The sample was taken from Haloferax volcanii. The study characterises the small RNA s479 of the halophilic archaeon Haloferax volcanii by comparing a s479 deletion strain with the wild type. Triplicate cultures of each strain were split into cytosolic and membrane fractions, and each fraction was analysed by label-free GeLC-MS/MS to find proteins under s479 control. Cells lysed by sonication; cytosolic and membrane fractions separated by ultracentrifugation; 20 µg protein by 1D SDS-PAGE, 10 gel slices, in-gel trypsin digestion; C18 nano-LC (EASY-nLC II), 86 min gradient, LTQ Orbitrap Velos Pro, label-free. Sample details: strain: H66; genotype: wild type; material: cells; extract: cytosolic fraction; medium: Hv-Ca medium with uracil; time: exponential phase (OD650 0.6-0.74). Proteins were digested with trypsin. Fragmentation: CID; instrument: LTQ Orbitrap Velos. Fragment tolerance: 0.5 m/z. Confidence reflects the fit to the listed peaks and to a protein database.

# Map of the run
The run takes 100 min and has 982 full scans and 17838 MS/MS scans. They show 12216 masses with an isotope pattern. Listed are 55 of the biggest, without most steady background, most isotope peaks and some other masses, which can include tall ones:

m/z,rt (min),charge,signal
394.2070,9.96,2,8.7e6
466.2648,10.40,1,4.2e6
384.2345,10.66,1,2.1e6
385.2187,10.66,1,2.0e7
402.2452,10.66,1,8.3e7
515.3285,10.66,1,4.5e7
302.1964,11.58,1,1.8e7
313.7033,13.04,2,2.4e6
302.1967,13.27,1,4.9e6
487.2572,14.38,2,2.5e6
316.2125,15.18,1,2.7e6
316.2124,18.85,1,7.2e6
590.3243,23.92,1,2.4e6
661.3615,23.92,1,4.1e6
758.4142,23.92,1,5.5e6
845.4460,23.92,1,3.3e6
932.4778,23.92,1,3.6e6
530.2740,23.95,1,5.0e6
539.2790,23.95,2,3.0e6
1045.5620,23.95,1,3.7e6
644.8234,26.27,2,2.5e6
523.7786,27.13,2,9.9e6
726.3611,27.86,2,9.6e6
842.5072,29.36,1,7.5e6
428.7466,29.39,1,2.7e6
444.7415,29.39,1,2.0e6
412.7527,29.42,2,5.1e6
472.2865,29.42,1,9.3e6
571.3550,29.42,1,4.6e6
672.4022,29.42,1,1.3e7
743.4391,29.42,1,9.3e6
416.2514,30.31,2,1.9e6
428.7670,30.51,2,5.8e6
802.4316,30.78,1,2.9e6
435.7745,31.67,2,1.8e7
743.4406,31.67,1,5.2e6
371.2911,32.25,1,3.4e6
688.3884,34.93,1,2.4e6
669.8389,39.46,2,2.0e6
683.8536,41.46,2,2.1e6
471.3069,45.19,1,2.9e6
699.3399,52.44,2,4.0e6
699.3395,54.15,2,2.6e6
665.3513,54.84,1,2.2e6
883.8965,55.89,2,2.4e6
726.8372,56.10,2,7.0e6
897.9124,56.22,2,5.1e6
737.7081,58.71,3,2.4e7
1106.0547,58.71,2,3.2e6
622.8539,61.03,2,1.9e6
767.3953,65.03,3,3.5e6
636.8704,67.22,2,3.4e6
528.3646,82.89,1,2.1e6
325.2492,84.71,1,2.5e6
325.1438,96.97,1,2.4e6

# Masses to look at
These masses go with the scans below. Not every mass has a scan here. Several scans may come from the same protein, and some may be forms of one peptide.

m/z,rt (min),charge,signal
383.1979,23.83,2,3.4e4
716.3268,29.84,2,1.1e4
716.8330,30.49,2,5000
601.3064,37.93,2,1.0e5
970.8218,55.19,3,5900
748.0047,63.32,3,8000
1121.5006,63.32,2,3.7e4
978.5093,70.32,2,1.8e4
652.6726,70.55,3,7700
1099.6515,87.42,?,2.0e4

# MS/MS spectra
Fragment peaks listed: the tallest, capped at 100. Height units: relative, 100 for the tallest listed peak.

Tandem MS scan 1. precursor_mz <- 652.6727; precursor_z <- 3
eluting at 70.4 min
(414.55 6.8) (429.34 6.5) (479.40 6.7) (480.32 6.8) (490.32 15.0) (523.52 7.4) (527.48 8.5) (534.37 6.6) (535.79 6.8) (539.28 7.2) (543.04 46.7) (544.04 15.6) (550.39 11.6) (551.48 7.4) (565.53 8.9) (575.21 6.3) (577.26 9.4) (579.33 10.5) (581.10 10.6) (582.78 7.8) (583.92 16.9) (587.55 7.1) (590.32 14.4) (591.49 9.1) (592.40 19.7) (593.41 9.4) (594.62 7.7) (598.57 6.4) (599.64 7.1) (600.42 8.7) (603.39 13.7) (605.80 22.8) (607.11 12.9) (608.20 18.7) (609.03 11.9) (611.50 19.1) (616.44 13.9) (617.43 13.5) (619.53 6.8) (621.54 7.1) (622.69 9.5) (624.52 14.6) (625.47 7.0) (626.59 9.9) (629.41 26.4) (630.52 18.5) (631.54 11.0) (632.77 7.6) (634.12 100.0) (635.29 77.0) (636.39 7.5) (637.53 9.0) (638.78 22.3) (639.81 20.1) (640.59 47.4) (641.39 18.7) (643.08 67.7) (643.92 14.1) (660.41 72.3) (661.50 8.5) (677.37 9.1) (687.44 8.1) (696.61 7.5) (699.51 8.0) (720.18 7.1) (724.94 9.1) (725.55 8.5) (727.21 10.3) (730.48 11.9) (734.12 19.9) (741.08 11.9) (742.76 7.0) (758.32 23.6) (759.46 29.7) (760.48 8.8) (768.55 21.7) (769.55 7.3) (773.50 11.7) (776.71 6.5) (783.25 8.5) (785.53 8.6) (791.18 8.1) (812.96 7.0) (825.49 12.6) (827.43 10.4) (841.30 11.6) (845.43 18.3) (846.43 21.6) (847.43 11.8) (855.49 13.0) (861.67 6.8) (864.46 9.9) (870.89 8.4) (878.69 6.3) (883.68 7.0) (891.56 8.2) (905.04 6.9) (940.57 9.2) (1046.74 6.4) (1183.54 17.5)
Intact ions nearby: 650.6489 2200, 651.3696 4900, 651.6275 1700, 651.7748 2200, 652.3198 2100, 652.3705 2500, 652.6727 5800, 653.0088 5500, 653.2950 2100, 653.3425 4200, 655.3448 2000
Proposed sequence: DLGANEVQLDQIGIDVTR, probability 99%
From: Uridylate kinase (pyrH, A0A558GF61)
Marked peaks:
m/z 490.32: y4
m/z 565.53: y10^2+
m/z 592.40: b11^2+
m/z 600.42: b6
m/z 603.39: y5
m/z 629.41: y11^2+
m/z 660.41: y6
m/z 661.50: y6 isotope
m/z 677.37: b13^2+
m/z 699.51: b7
m/z 734.12: b14^2+
m/z 773.50: y7
m/z 827.43: b8
m/z 841.30: b16^2+
m/z 864.46: y16^2+
m/z 891.56: b17^2+
m/z 940.57: b9
m/z 1183.54: b11

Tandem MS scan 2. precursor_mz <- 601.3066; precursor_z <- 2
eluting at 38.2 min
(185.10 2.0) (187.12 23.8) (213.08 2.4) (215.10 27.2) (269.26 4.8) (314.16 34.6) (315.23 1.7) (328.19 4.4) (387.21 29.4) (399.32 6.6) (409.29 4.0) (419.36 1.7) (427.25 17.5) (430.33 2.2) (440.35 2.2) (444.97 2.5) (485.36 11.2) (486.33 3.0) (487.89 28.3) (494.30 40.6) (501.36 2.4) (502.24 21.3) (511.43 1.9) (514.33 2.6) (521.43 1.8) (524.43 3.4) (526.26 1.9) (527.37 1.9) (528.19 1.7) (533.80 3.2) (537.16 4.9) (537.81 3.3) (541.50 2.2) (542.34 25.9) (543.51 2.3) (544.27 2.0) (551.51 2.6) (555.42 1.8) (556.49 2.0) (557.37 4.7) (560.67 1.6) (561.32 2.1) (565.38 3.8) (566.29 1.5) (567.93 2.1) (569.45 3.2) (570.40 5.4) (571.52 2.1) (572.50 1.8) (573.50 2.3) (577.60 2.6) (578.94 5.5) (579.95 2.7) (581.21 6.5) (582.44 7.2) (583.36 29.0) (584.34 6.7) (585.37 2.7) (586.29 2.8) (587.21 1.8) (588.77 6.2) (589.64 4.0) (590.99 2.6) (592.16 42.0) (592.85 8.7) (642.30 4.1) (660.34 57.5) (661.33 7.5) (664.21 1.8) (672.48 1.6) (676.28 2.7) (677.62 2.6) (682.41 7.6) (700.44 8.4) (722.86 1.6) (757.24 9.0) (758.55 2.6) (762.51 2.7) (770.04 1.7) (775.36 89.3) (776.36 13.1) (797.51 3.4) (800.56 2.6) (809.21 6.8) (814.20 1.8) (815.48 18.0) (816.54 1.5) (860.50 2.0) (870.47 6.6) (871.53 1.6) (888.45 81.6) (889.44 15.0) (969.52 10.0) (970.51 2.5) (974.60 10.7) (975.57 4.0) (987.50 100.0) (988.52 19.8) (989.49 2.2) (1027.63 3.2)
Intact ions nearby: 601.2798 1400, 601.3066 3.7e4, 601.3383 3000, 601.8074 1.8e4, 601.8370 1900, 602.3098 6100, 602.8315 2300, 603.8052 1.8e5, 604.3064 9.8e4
Proposed sequence: TIVLDGTDPDR, probability 99%
From: Uridylate kinase (pyrH, A0A558GF61)
Marked peaks:
m/z 187.12: a2
m/z 215.10: b2
m/z 314.16: b3
m/z 387.21: y3
m/z 399.32: a4
m/z 409.29: b4-18
m/z 427.25: b4
m/z 485.36: y9-18^2+ or y4-17
m/z 494.30: y9^2+
m/z 502.24: y4
m/z 524.43: b5-18
m/z 542.34: b5
m/z 543.51: b5 isotope
m/z 586.29: y5-17
m/z 592.16: precursor-18^2+
m/z 642.30: y6-18
m/z 660.34: y6
m/z 661.33: y6 isotope
m/z 682.41: b7-18
m/z 700.44: b7
m/z 757.24: y7-18
m/z 775.36: y7
m/z 776.36: y7 isotope
m/z 797.51: b8-18
m/z 815.48: b8
m/z 816.54: b8 isotope
m/z 870.47: y8-18
m/z 871.53: y8-18 isotope
m/z 888.45: y8
m/z 889.44: y8 isotope
m/z 969.52: y9-18
m/z 987.50: y9
m/z 988.52: y9 isotope
m/z 1027.63: b10

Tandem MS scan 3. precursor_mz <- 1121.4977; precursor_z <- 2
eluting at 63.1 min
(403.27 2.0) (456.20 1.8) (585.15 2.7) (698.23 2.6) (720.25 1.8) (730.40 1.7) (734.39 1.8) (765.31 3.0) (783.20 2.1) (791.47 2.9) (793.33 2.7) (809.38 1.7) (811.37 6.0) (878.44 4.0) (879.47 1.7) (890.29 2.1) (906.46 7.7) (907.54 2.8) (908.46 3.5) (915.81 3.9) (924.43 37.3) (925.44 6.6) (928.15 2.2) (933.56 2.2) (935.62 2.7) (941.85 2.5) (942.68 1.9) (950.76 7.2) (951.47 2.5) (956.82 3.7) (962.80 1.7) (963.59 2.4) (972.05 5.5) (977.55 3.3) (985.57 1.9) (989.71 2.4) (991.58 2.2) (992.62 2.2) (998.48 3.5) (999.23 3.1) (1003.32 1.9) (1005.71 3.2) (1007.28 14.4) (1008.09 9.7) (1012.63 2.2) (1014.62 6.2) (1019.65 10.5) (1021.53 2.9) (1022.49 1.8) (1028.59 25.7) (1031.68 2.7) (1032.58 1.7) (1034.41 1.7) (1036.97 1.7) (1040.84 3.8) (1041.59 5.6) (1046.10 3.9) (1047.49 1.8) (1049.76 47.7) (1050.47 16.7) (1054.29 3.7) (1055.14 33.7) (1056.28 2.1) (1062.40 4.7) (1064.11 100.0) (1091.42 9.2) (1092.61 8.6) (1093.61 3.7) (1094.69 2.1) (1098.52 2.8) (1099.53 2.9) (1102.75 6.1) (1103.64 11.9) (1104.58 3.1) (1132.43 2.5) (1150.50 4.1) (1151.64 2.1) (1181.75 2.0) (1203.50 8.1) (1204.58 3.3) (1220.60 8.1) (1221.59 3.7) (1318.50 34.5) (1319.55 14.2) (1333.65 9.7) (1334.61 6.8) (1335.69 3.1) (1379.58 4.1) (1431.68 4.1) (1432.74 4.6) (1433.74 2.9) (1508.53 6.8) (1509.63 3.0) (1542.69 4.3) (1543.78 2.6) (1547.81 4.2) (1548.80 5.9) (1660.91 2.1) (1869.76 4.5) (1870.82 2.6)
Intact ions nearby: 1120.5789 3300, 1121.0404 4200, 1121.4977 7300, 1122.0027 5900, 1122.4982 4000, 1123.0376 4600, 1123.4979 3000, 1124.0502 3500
Proposed sequence: GEHTGTDIIPEGGDEPTYWAP, probability 99%
From: Uridylate kinase (pyrH, A0A558GF61)
Marked peaks:
m/z 698.23: b7
m/z 734.39: y6
m/z 793.33: b8-18
m/z 811.37: b8
m/z 906.46: b9-18
m/z 907.54: b9-18 isotope
m/z 924.43: b9
m/z 925.44: b9 isotope
m/z 1019.65: y19-18^2+ or b19-18^2+
m/z 1021.53: b10
m/z 1022.49: b10 isotope
m/z 1028.59: y19^2+ or b19^2+
m/z 1055.14: b20-18^2+
m/z 1064.11: b20^2+
m/z 1132.43: b11-18
m/z 1150.50: b11
m/z 1151.64: b11 isotope
m/z 1203.50: y11-18
m/z 1204.58: y11-18 isotope
m/z 1318.50: y12
m/z 1319.55: y12 isotope
m/z 1379.58: b14
m/z 1431.68: y13
m/z 1432.74: y13 isotope
m/z 1508.53: b15
m/z 1509.63: b15 isotope
m/z 1869.76: b18
m/z 1870.82: b18 isotope

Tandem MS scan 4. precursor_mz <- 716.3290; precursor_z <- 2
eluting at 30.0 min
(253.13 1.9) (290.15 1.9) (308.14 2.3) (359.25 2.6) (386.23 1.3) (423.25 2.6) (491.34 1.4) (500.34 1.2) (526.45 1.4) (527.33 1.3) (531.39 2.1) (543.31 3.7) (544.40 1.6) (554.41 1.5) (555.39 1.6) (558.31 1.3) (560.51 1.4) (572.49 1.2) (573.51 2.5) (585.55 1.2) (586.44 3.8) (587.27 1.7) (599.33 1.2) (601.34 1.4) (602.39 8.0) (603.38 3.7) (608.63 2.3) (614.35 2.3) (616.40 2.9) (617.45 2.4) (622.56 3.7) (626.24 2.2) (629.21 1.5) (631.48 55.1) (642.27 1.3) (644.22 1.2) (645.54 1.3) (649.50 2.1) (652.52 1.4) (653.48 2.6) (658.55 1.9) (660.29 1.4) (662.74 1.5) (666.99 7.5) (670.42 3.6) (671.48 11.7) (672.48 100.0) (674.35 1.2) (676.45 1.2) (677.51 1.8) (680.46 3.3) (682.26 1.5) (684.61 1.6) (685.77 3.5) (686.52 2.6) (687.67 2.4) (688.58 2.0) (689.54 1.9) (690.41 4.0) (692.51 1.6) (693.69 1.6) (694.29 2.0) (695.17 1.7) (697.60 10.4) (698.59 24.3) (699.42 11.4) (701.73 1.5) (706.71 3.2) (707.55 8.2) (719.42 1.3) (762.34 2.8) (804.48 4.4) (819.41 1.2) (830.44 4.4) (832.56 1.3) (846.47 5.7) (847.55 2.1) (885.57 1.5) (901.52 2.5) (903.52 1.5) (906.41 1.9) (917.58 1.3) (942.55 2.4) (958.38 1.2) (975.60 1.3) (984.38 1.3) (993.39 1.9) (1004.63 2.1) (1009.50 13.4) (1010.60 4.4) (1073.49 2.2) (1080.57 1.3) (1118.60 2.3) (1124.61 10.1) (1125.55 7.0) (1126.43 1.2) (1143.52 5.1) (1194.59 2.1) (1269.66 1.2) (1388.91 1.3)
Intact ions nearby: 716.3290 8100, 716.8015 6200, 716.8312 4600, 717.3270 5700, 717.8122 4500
Proposed sequence: VAHDYEDAGDAIR, probability 99%
From: Uridylate kinase (pyrH, A0A558GF61)
Marked peaks:
m/z 308.14: b3
m/z 423.25: b4
m/z 531.39: y5
m/z 586.44: b5
m/z 587.27: b5 isotope
m/z 602.39: y6
m/z 603.38: y6 isotope
m/z 631.48: y11^2+
m/z 666.99: y12^2+
m/z 707.55: precursor-18^2+
m/z 830.44: b7
m/z 846.47: y8
m/z 847.55: y8 isotope
m/z 901.52: b8
m/z 1009.50: y9
m/z 1010.60: y9 isotope
m/z 1073.49: b10
m/z 1124.61: y10
m/z 1125.55: y10 isotope

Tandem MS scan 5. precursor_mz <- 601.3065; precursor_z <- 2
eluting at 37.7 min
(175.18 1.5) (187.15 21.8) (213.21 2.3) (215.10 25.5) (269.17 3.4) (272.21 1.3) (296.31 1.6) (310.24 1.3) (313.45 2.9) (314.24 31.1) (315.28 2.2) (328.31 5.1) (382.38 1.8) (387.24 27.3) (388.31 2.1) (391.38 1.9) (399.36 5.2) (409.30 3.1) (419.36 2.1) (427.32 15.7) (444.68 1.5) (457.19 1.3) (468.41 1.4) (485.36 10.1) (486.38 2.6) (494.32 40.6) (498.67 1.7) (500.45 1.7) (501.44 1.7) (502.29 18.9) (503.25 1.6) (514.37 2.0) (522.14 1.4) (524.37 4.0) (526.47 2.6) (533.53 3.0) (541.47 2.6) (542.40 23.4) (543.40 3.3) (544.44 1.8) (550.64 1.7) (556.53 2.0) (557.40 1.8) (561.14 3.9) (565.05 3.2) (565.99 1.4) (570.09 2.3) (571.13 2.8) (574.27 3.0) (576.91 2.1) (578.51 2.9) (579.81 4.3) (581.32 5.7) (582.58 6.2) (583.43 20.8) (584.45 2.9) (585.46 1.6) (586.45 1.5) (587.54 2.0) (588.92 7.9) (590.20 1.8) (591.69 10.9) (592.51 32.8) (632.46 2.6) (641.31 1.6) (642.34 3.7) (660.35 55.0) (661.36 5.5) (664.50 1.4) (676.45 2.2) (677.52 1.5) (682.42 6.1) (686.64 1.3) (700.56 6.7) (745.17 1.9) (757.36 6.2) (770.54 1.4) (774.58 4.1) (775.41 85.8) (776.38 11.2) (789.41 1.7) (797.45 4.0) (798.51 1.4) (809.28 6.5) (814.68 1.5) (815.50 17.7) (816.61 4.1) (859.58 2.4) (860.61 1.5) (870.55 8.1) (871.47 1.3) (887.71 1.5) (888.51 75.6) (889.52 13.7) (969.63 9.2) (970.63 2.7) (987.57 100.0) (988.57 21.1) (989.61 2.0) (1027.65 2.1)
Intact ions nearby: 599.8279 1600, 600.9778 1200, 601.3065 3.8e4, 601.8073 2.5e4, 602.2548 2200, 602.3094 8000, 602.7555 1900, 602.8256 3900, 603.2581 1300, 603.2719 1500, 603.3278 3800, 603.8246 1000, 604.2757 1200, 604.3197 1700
Same precursor as scan 2 and at about the same time. Shared peaks include scan 2's b10, y3, y4, y6, y7, y8, y9 and y9^2+.
Proposed sequence: TIVLDGTDPDR, probability 99%
From: Uridylate kinase (pyrH, A0A558GF61)
Marked peaks:
m/z 187.15: a2
m/z 215.10: b2
m/z 314.24: b3
m/z 387.24: y3
m/z 399.36: a4
m/z 409.30: b4-18
m/z 427.32: b4
m/z 485.36: y4-17 or y9-18^2+
m/z 494.32: y9^2+
m/z 502.29: y4
m/z 503.25: y4 isotope
m/z 524.37: b5-18
m/z 542.40: b5
m/z 543.40: b5 isotope
m/z 581.32: b6-18
m/z 592.51: precursor-18^2+
m/z 642.34: y6-18
m/z 660.35: y6
m/z 661.36: y6 isotope
m/z 682.42: b7-18
m/z 700.56: b7
m/z 757.36: y7-18
m/z 775.41: y7
m/z 776.38: y7 isotope
m/z 797.45: b8-18
m/z 798.51: b8-18 isotope
m/z 815.50: b8
m/z 816.61: b8 isotope
m/z 870.55: y8-18
m/z 888.51: y8
m/z 889.52: y8 isotope
m/z 969.63: y9-18
m/z 970.63: y9-18 isotope
m/z 987.57: y9
m/z 988.57: y9 isotope
m/z 1027.65: b10

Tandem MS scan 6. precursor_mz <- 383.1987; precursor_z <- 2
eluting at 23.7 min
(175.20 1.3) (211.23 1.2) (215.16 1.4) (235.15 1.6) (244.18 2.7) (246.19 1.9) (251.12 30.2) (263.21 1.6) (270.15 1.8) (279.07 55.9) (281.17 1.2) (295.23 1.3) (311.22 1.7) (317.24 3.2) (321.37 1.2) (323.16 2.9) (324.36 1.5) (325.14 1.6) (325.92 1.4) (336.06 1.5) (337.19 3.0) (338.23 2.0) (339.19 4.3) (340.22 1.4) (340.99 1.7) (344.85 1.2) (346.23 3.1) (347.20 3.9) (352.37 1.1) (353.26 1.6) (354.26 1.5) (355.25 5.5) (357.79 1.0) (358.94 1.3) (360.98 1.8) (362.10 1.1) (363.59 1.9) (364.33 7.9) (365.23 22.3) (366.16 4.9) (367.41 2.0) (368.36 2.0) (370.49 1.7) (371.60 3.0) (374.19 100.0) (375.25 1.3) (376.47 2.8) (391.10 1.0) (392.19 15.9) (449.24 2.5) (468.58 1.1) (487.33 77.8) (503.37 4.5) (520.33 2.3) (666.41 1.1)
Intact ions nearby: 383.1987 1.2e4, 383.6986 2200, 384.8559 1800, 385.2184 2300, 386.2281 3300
Proposed sequence: DYIGAAR, probability 99%
From: Uridylate kinase (pyrH, A0A558GF61)
Marked peaks:
m/z 244.18: y5^2+
m/z 251.12: a2
m/z 279.07: b2
m/z 317.24: y3
m/z 364.33: a3
m/z 392.19: b3
m/z 449.24: b4
m/z 487.33: y5
m/z 520.33: b5

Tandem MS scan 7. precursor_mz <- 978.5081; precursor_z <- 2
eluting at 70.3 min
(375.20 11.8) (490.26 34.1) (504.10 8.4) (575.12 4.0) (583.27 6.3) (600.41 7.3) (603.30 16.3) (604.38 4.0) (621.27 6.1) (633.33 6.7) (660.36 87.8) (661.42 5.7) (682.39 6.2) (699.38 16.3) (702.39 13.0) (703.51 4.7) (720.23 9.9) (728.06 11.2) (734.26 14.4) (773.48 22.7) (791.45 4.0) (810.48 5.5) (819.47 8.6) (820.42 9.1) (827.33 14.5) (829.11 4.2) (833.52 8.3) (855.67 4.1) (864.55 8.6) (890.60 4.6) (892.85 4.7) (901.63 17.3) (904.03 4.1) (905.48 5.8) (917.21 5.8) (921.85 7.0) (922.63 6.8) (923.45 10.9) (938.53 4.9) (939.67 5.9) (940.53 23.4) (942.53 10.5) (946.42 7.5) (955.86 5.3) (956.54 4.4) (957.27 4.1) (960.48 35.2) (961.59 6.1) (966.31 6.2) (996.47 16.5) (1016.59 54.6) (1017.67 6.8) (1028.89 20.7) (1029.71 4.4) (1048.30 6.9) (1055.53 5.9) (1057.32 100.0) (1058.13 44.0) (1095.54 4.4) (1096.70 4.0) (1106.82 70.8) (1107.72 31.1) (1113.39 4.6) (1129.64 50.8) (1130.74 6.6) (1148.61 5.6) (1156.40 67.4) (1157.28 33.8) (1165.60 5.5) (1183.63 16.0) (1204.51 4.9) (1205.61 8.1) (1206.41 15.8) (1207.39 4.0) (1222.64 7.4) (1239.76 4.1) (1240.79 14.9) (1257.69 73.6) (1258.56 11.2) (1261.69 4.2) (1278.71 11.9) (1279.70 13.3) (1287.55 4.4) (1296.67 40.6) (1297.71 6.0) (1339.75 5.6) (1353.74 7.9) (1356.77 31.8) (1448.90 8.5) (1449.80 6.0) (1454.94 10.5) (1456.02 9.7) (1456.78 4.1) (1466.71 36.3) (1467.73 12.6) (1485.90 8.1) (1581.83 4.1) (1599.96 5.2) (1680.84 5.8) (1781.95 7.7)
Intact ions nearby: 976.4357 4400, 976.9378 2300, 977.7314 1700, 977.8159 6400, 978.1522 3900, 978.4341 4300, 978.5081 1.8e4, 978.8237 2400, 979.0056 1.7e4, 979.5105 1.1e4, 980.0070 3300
Same neutral mass as scan 1, in a different charge state and at about the same time. Recurring here: scan 1's b8, b9, b11, y4, y5, y6, y7 and y16^2+.
Proposed sequence: DLGANEVQLDQIGIDVTR, probability 99%
From: Uridylate kinase (pyrH, A0A558GF61)
Marked peaks:
m/z 375.20: y3
m/z 490.26: y4
m/z 583.27: b6-17
m/z 600.41: b6
m/z 603.30: y5
m/z 604.38: y5 isotope
m/z 660.36: y6
m/z 661.42: y6 isotope
m/z 682.39: b7-17
m/z 699.38: b7
m/z 773.48: y7
m/z 810.48: b8-17
m/z 827.33: b8
m/z 864.55: y16^2+
m/z 901.63: y8
m/z 923.45: b9-17
m/z 940.53: b9
m/z 1016.59: y9
m/z 1017.67: y9 isotope
m/z 1055.53: b10
m/z 1129.64: y10
m/z 1130.74: y10 isotope
m/z 1165.60: b11-18
m/z 1183.63: b11
m/z 1239.76: y11-18
m/z 1257.69: y11
m/z 1258.56: y11 isotope
m/z 1278.71: b12-18
m/z 1279.70: b12-17
m/z 1296.67: b12
m/z 1297.71: b12 isotope
m/z 1339.75: y12-17
m/z 1353.74: b13
m/z 1356.77: y12
m/z 1466.71: b14
m/z 1467.73: b14 isotope
m/z 1485.90: y13
m/z 1599.96: y14
m/z 1680.84: b16
m/z 1781.95: b17

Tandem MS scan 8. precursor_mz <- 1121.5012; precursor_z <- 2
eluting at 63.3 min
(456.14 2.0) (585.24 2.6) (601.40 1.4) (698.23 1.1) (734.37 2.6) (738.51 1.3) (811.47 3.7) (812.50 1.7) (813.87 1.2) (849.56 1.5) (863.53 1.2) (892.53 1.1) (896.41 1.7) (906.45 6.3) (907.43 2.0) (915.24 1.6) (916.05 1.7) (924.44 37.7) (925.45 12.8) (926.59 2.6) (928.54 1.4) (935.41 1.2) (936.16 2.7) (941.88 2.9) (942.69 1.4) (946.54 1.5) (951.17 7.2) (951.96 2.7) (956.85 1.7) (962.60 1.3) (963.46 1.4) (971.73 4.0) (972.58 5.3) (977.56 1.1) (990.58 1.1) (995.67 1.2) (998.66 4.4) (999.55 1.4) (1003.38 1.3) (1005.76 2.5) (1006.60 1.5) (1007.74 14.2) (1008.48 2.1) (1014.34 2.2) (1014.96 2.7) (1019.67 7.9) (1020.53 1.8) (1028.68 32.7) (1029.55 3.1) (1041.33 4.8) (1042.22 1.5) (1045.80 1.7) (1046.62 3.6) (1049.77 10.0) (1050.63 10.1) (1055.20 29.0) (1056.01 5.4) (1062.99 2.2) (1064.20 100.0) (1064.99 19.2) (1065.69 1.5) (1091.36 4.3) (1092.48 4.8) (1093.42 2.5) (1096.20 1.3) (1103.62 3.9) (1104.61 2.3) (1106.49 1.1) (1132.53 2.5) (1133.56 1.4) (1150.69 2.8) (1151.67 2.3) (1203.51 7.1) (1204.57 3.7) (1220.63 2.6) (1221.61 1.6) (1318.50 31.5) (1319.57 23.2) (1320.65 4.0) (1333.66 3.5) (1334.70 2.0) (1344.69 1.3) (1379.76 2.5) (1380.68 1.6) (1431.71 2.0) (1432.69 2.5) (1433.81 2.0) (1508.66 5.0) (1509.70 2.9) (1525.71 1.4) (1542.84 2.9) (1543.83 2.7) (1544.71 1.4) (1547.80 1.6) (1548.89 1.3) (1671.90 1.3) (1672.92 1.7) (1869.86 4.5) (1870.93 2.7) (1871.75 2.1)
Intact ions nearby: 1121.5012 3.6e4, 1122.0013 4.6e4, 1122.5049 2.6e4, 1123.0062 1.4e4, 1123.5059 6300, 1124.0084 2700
The same precursor as scan 3 and at about the same time. The peaks in common include scan 3's b11, b14, b15, b18, b20^2+, y6, y12 and y13.
Proposed sequence: GEHTGTDIIPEGGDEPTYWAP, probability 99%
From: Uridylate kinase (pyrH, A0A558GF61)
Marked peaks:
m/z 734.37: y6
m/z 811.47: b8
m/z 812.50: b8 isotope
m/z 906.45: b9-18
m/z 924.44: b9
m/z 925.45: b9 isotope
m/z 1028.68: y19^2+ or b19^2+
m/z 1055.20: b20-18^2+
m/z 1064.20: b20^2+
m/z 1092.48: y10
m/z 1093.42: y10 isotope
m/z 1132.53: b11-18
m/z 1133.56: b11-18 isotope
m/z 1150.69: b11
m/z 1151.67: b11 isotope
m/z 1203.51: y11-18
m/z 1204.57: y11-18 isotope
m/z 1318.50: y12
m/z 1319.57: y12 isotope
m/z 1379.76: b14
m/z 1380.68: b14 isotope
m/z 1431.71: y13
m/z 1508.66: b15
m/z 1509.70: b15 isotope
m/z 1869.86: b18
m/z 1870.93: b18 isotope

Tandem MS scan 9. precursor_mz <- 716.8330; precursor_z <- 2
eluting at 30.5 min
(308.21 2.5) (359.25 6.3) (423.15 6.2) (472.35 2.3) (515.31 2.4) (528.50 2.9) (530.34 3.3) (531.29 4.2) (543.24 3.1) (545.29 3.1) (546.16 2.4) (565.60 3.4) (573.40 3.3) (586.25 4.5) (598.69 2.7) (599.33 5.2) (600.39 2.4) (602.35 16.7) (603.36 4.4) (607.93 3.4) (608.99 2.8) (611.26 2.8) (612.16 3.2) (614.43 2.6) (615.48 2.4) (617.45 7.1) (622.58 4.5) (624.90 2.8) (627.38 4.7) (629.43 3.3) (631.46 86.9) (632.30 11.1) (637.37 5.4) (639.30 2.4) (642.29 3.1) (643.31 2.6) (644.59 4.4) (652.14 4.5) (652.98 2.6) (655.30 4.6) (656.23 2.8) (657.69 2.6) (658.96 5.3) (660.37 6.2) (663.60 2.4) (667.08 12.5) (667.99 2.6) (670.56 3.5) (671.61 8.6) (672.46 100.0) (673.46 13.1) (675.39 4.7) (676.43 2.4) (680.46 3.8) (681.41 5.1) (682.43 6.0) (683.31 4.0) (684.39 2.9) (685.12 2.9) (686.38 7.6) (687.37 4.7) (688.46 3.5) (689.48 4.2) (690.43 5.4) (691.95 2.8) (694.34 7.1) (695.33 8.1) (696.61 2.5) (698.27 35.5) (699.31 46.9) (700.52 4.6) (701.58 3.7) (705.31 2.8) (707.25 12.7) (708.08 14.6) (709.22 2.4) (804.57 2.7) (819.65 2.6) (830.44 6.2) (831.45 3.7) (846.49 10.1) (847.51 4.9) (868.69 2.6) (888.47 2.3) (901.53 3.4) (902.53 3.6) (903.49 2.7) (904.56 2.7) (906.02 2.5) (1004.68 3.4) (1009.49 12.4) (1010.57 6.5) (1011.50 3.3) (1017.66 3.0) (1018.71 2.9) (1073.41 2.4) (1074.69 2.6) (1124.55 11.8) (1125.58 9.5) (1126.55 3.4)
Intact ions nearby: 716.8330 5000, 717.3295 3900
Proposed sequence: VAHDYEDAGDAIR selected as M+1, probability 99%
From: Uridylate kinase (pyrH, A0A558GF61)
Marked peaks:
m/z 308.21: b3
m/z 359.25: y3
m/z 423.15: b4
m/z 531.29: y5
m/z 586.25: b5
m/z 602.35: y6
m/z 603.36: y6 isotope
m/z 631.46: y11^2+
m/z 667.08: y12^2+
m/z 707.25: precursor-18^2+
m/z 830.44: b7
m/z 831.45: b7 isotope
m/z 846.49: y8
m/z 847.51: y8 isotope
m/z 1009.49: y9
m/z 1010.57: y9 isotope
m/z 1073.41: b10
m/z 1124.55: y10
m/z 1125.58: y10 isotope

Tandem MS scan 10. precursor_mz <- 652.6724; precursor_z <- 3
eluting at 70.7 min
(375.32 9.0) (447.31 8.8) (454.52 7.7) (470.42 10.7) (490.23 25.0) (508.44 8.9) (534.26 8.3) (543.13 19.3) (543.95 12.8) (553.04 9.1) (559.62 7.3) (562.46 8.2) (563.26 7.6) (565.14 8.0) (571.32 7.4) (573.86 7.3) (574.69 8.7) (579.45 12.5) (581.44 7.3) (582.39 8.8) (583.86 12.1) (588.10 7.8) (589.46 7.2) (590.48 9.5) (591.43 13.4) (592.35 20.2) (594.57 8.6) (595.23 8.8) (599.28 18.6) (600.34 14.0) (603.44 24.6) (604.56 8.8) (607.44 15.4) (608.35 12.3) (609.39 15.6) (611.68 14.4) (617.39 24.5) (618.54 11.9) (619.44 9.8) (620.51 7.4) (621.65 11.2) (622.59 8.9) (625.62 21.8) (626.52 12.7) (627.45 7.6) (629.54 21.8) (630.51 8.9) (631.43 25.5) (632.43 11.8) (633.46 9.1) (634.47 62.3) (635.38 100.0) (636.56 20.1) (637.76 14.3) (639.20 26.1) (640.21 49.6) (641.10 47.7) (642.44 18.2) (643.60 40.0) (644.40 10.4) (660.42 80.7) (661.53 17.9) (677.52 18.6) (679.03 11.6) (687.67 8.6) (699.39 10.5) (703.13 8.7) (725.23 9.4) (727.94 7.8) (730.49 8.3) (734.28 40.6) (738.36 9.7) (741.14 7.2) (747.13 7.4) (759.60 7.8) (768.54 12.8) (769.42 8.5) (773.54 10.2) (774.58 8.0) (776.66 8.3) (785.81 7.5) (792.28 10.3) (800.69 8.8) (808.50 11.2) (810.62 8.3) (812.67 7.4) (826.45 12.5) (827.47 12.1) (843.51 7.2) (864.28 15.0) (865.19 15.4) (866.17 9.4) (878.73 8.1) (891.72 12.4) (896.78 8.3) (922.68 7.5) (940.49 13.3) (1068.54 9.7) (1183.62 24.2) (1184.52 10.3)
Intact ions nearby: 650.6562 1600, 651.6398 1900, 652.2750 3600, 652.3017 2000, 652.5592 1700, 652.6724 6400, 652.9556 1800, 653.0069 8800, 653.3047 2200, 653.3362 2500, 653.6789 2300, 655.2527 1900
The same precursor as scan 1 and at about the same time. Shared peaks include scan 1's b13^2+, b14^2+, b17^2+, y4, y5, y6, y7 and y11^2+.
Proposed sequence: DLGANEVQLDQIGIDVTR, probability 99%
From: Uridylate kinase (pyrH, A0A558GF61)
Marked peaks:
m/z 375.32: y3
m/z 490.23: y4
m/z 592.35: b11^2+
m/z 603.44: y5
m/z 604.56: y5 isotope
m/z 629.54: y11^2+
m/z 640.21: b12-18^2+
m/z 660.42: y6
m/z 661.53: y6 isotope
m/z 677.52: b13^2+
m/z 679.03: y12^2+
m/z 699.39: b7
m/z 734.28: b14^2+
m/z 773.54: y7
m/z 800.69: y14^2+
m/z 891.72: b17^2+
m/z 940.49: b9
m/z 1183.62: b11
m/z 1184.52: b11 isotope

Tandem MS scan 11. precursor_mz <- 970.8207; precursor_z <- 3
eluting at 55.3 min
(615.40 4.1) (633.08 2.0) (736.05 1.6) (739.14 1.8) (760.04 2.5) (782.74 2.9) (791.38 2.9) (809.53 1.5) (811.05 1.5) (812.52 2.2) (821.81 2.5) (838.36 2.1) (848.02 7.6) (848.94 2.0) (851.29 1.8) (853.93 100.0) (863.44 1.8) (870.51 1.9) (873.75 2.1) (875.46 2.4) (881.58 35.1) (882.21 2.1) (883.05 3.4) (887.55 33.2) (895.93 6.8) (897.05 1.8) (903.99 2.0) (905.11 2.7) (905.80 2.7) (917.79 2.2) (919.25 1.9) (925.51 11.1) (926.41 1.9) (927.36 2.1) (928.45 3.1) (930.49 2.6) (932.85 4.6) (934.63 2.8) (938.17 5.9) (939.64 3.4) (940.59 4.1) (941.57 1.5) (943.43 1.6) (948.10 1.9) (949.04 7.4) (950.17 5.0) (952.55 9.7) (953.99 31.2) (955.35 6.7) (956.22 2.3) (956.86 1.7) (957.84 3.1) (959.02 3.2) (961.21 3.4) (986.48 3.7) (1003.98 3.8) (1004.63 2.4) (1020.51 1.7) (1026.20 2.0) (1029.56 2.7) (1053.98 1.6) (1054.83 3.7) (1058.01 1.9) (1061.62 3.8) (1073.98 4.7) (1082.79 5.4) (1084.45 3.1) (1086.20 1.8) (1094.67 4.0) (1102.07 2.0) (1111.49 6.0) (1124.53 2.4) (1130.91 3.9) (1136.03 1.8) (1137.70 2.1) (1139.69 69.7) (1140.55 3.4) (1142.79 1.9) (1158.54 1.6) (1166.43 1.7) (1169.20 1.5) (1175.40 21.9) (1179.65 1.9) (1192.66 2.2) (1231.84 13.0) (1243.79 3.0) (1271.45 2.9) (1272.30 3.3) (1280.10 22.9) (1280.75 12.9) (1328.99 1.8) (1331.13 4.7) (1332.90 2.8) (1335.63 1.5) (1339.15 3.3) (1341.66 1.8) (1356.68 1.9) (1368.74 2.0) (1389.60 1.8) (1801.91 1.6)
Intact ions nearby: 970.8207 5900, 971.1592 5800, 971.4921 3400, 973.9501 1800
Proposed sequence: SYTPLAGGGTVGGTAEQYVSEEKPSGVIR, probability 99%
From: Cytochrome-c oxidase (FQA18_11660, A0A558G9Q3)
Marked peaks:
m/z 615.40: b6-18
m/z 853.93: y26^3+
m/z 881.58: y27-18^3+
m/z 887.55: y27^3+ or b10-18
m/z 925.51: y17^2+
m/z 949.04: b20^2+
m/z 953.99: y18^2+
m/z 986.48: b11-18
m/z 1061.62: b12
m/z 1082.79: y21^2+
m/z 1139.69: y23^2+
m/z 1175.40: y24^2+
m/z 1231.84: y25^2+
m/z 1280.10: y26^2+

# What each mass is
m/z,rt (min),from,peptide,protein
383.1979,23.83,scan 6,DYIGAAR,pyrH
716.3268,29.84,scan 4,VAHDYEDAGDAIR,pyrH
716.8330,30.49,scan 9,VAHDYEDAGDAIR selected as M+1,pyrH
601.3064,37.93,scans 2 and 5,TIVLDGTDPDR,pyrH
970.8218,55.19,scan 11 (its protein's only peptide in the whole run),SYTPLAGGGTVGGTAEQYVSEEKPSGVIR,Cytochrome-c oxidase (A0A558G9Q3) (rests on one peptide)
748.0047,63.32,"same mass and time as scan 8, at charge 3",GEHTGTDIIPEGGDEPTYWAP,pyrH
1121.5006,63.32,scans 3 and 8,GEHTGTDIIPEGGDEPTYWAP,pyrH
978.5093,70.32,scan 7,DLGANEVQLDQIGIDVTR,pyrH
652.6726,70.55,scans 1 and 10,DLGANEVQLDQIGIDVTR,pyrH
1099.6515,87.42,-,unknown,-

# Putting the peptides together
- Scans 1, 2, 3, 4, 5, 6, 7, 8, 9 and 10: 5 peptides of Uridylate kinase (pyrH, A0A558GF61). These scans cover residues 50-74, 92-104, 199-209 and 217-237 of its 237 residues.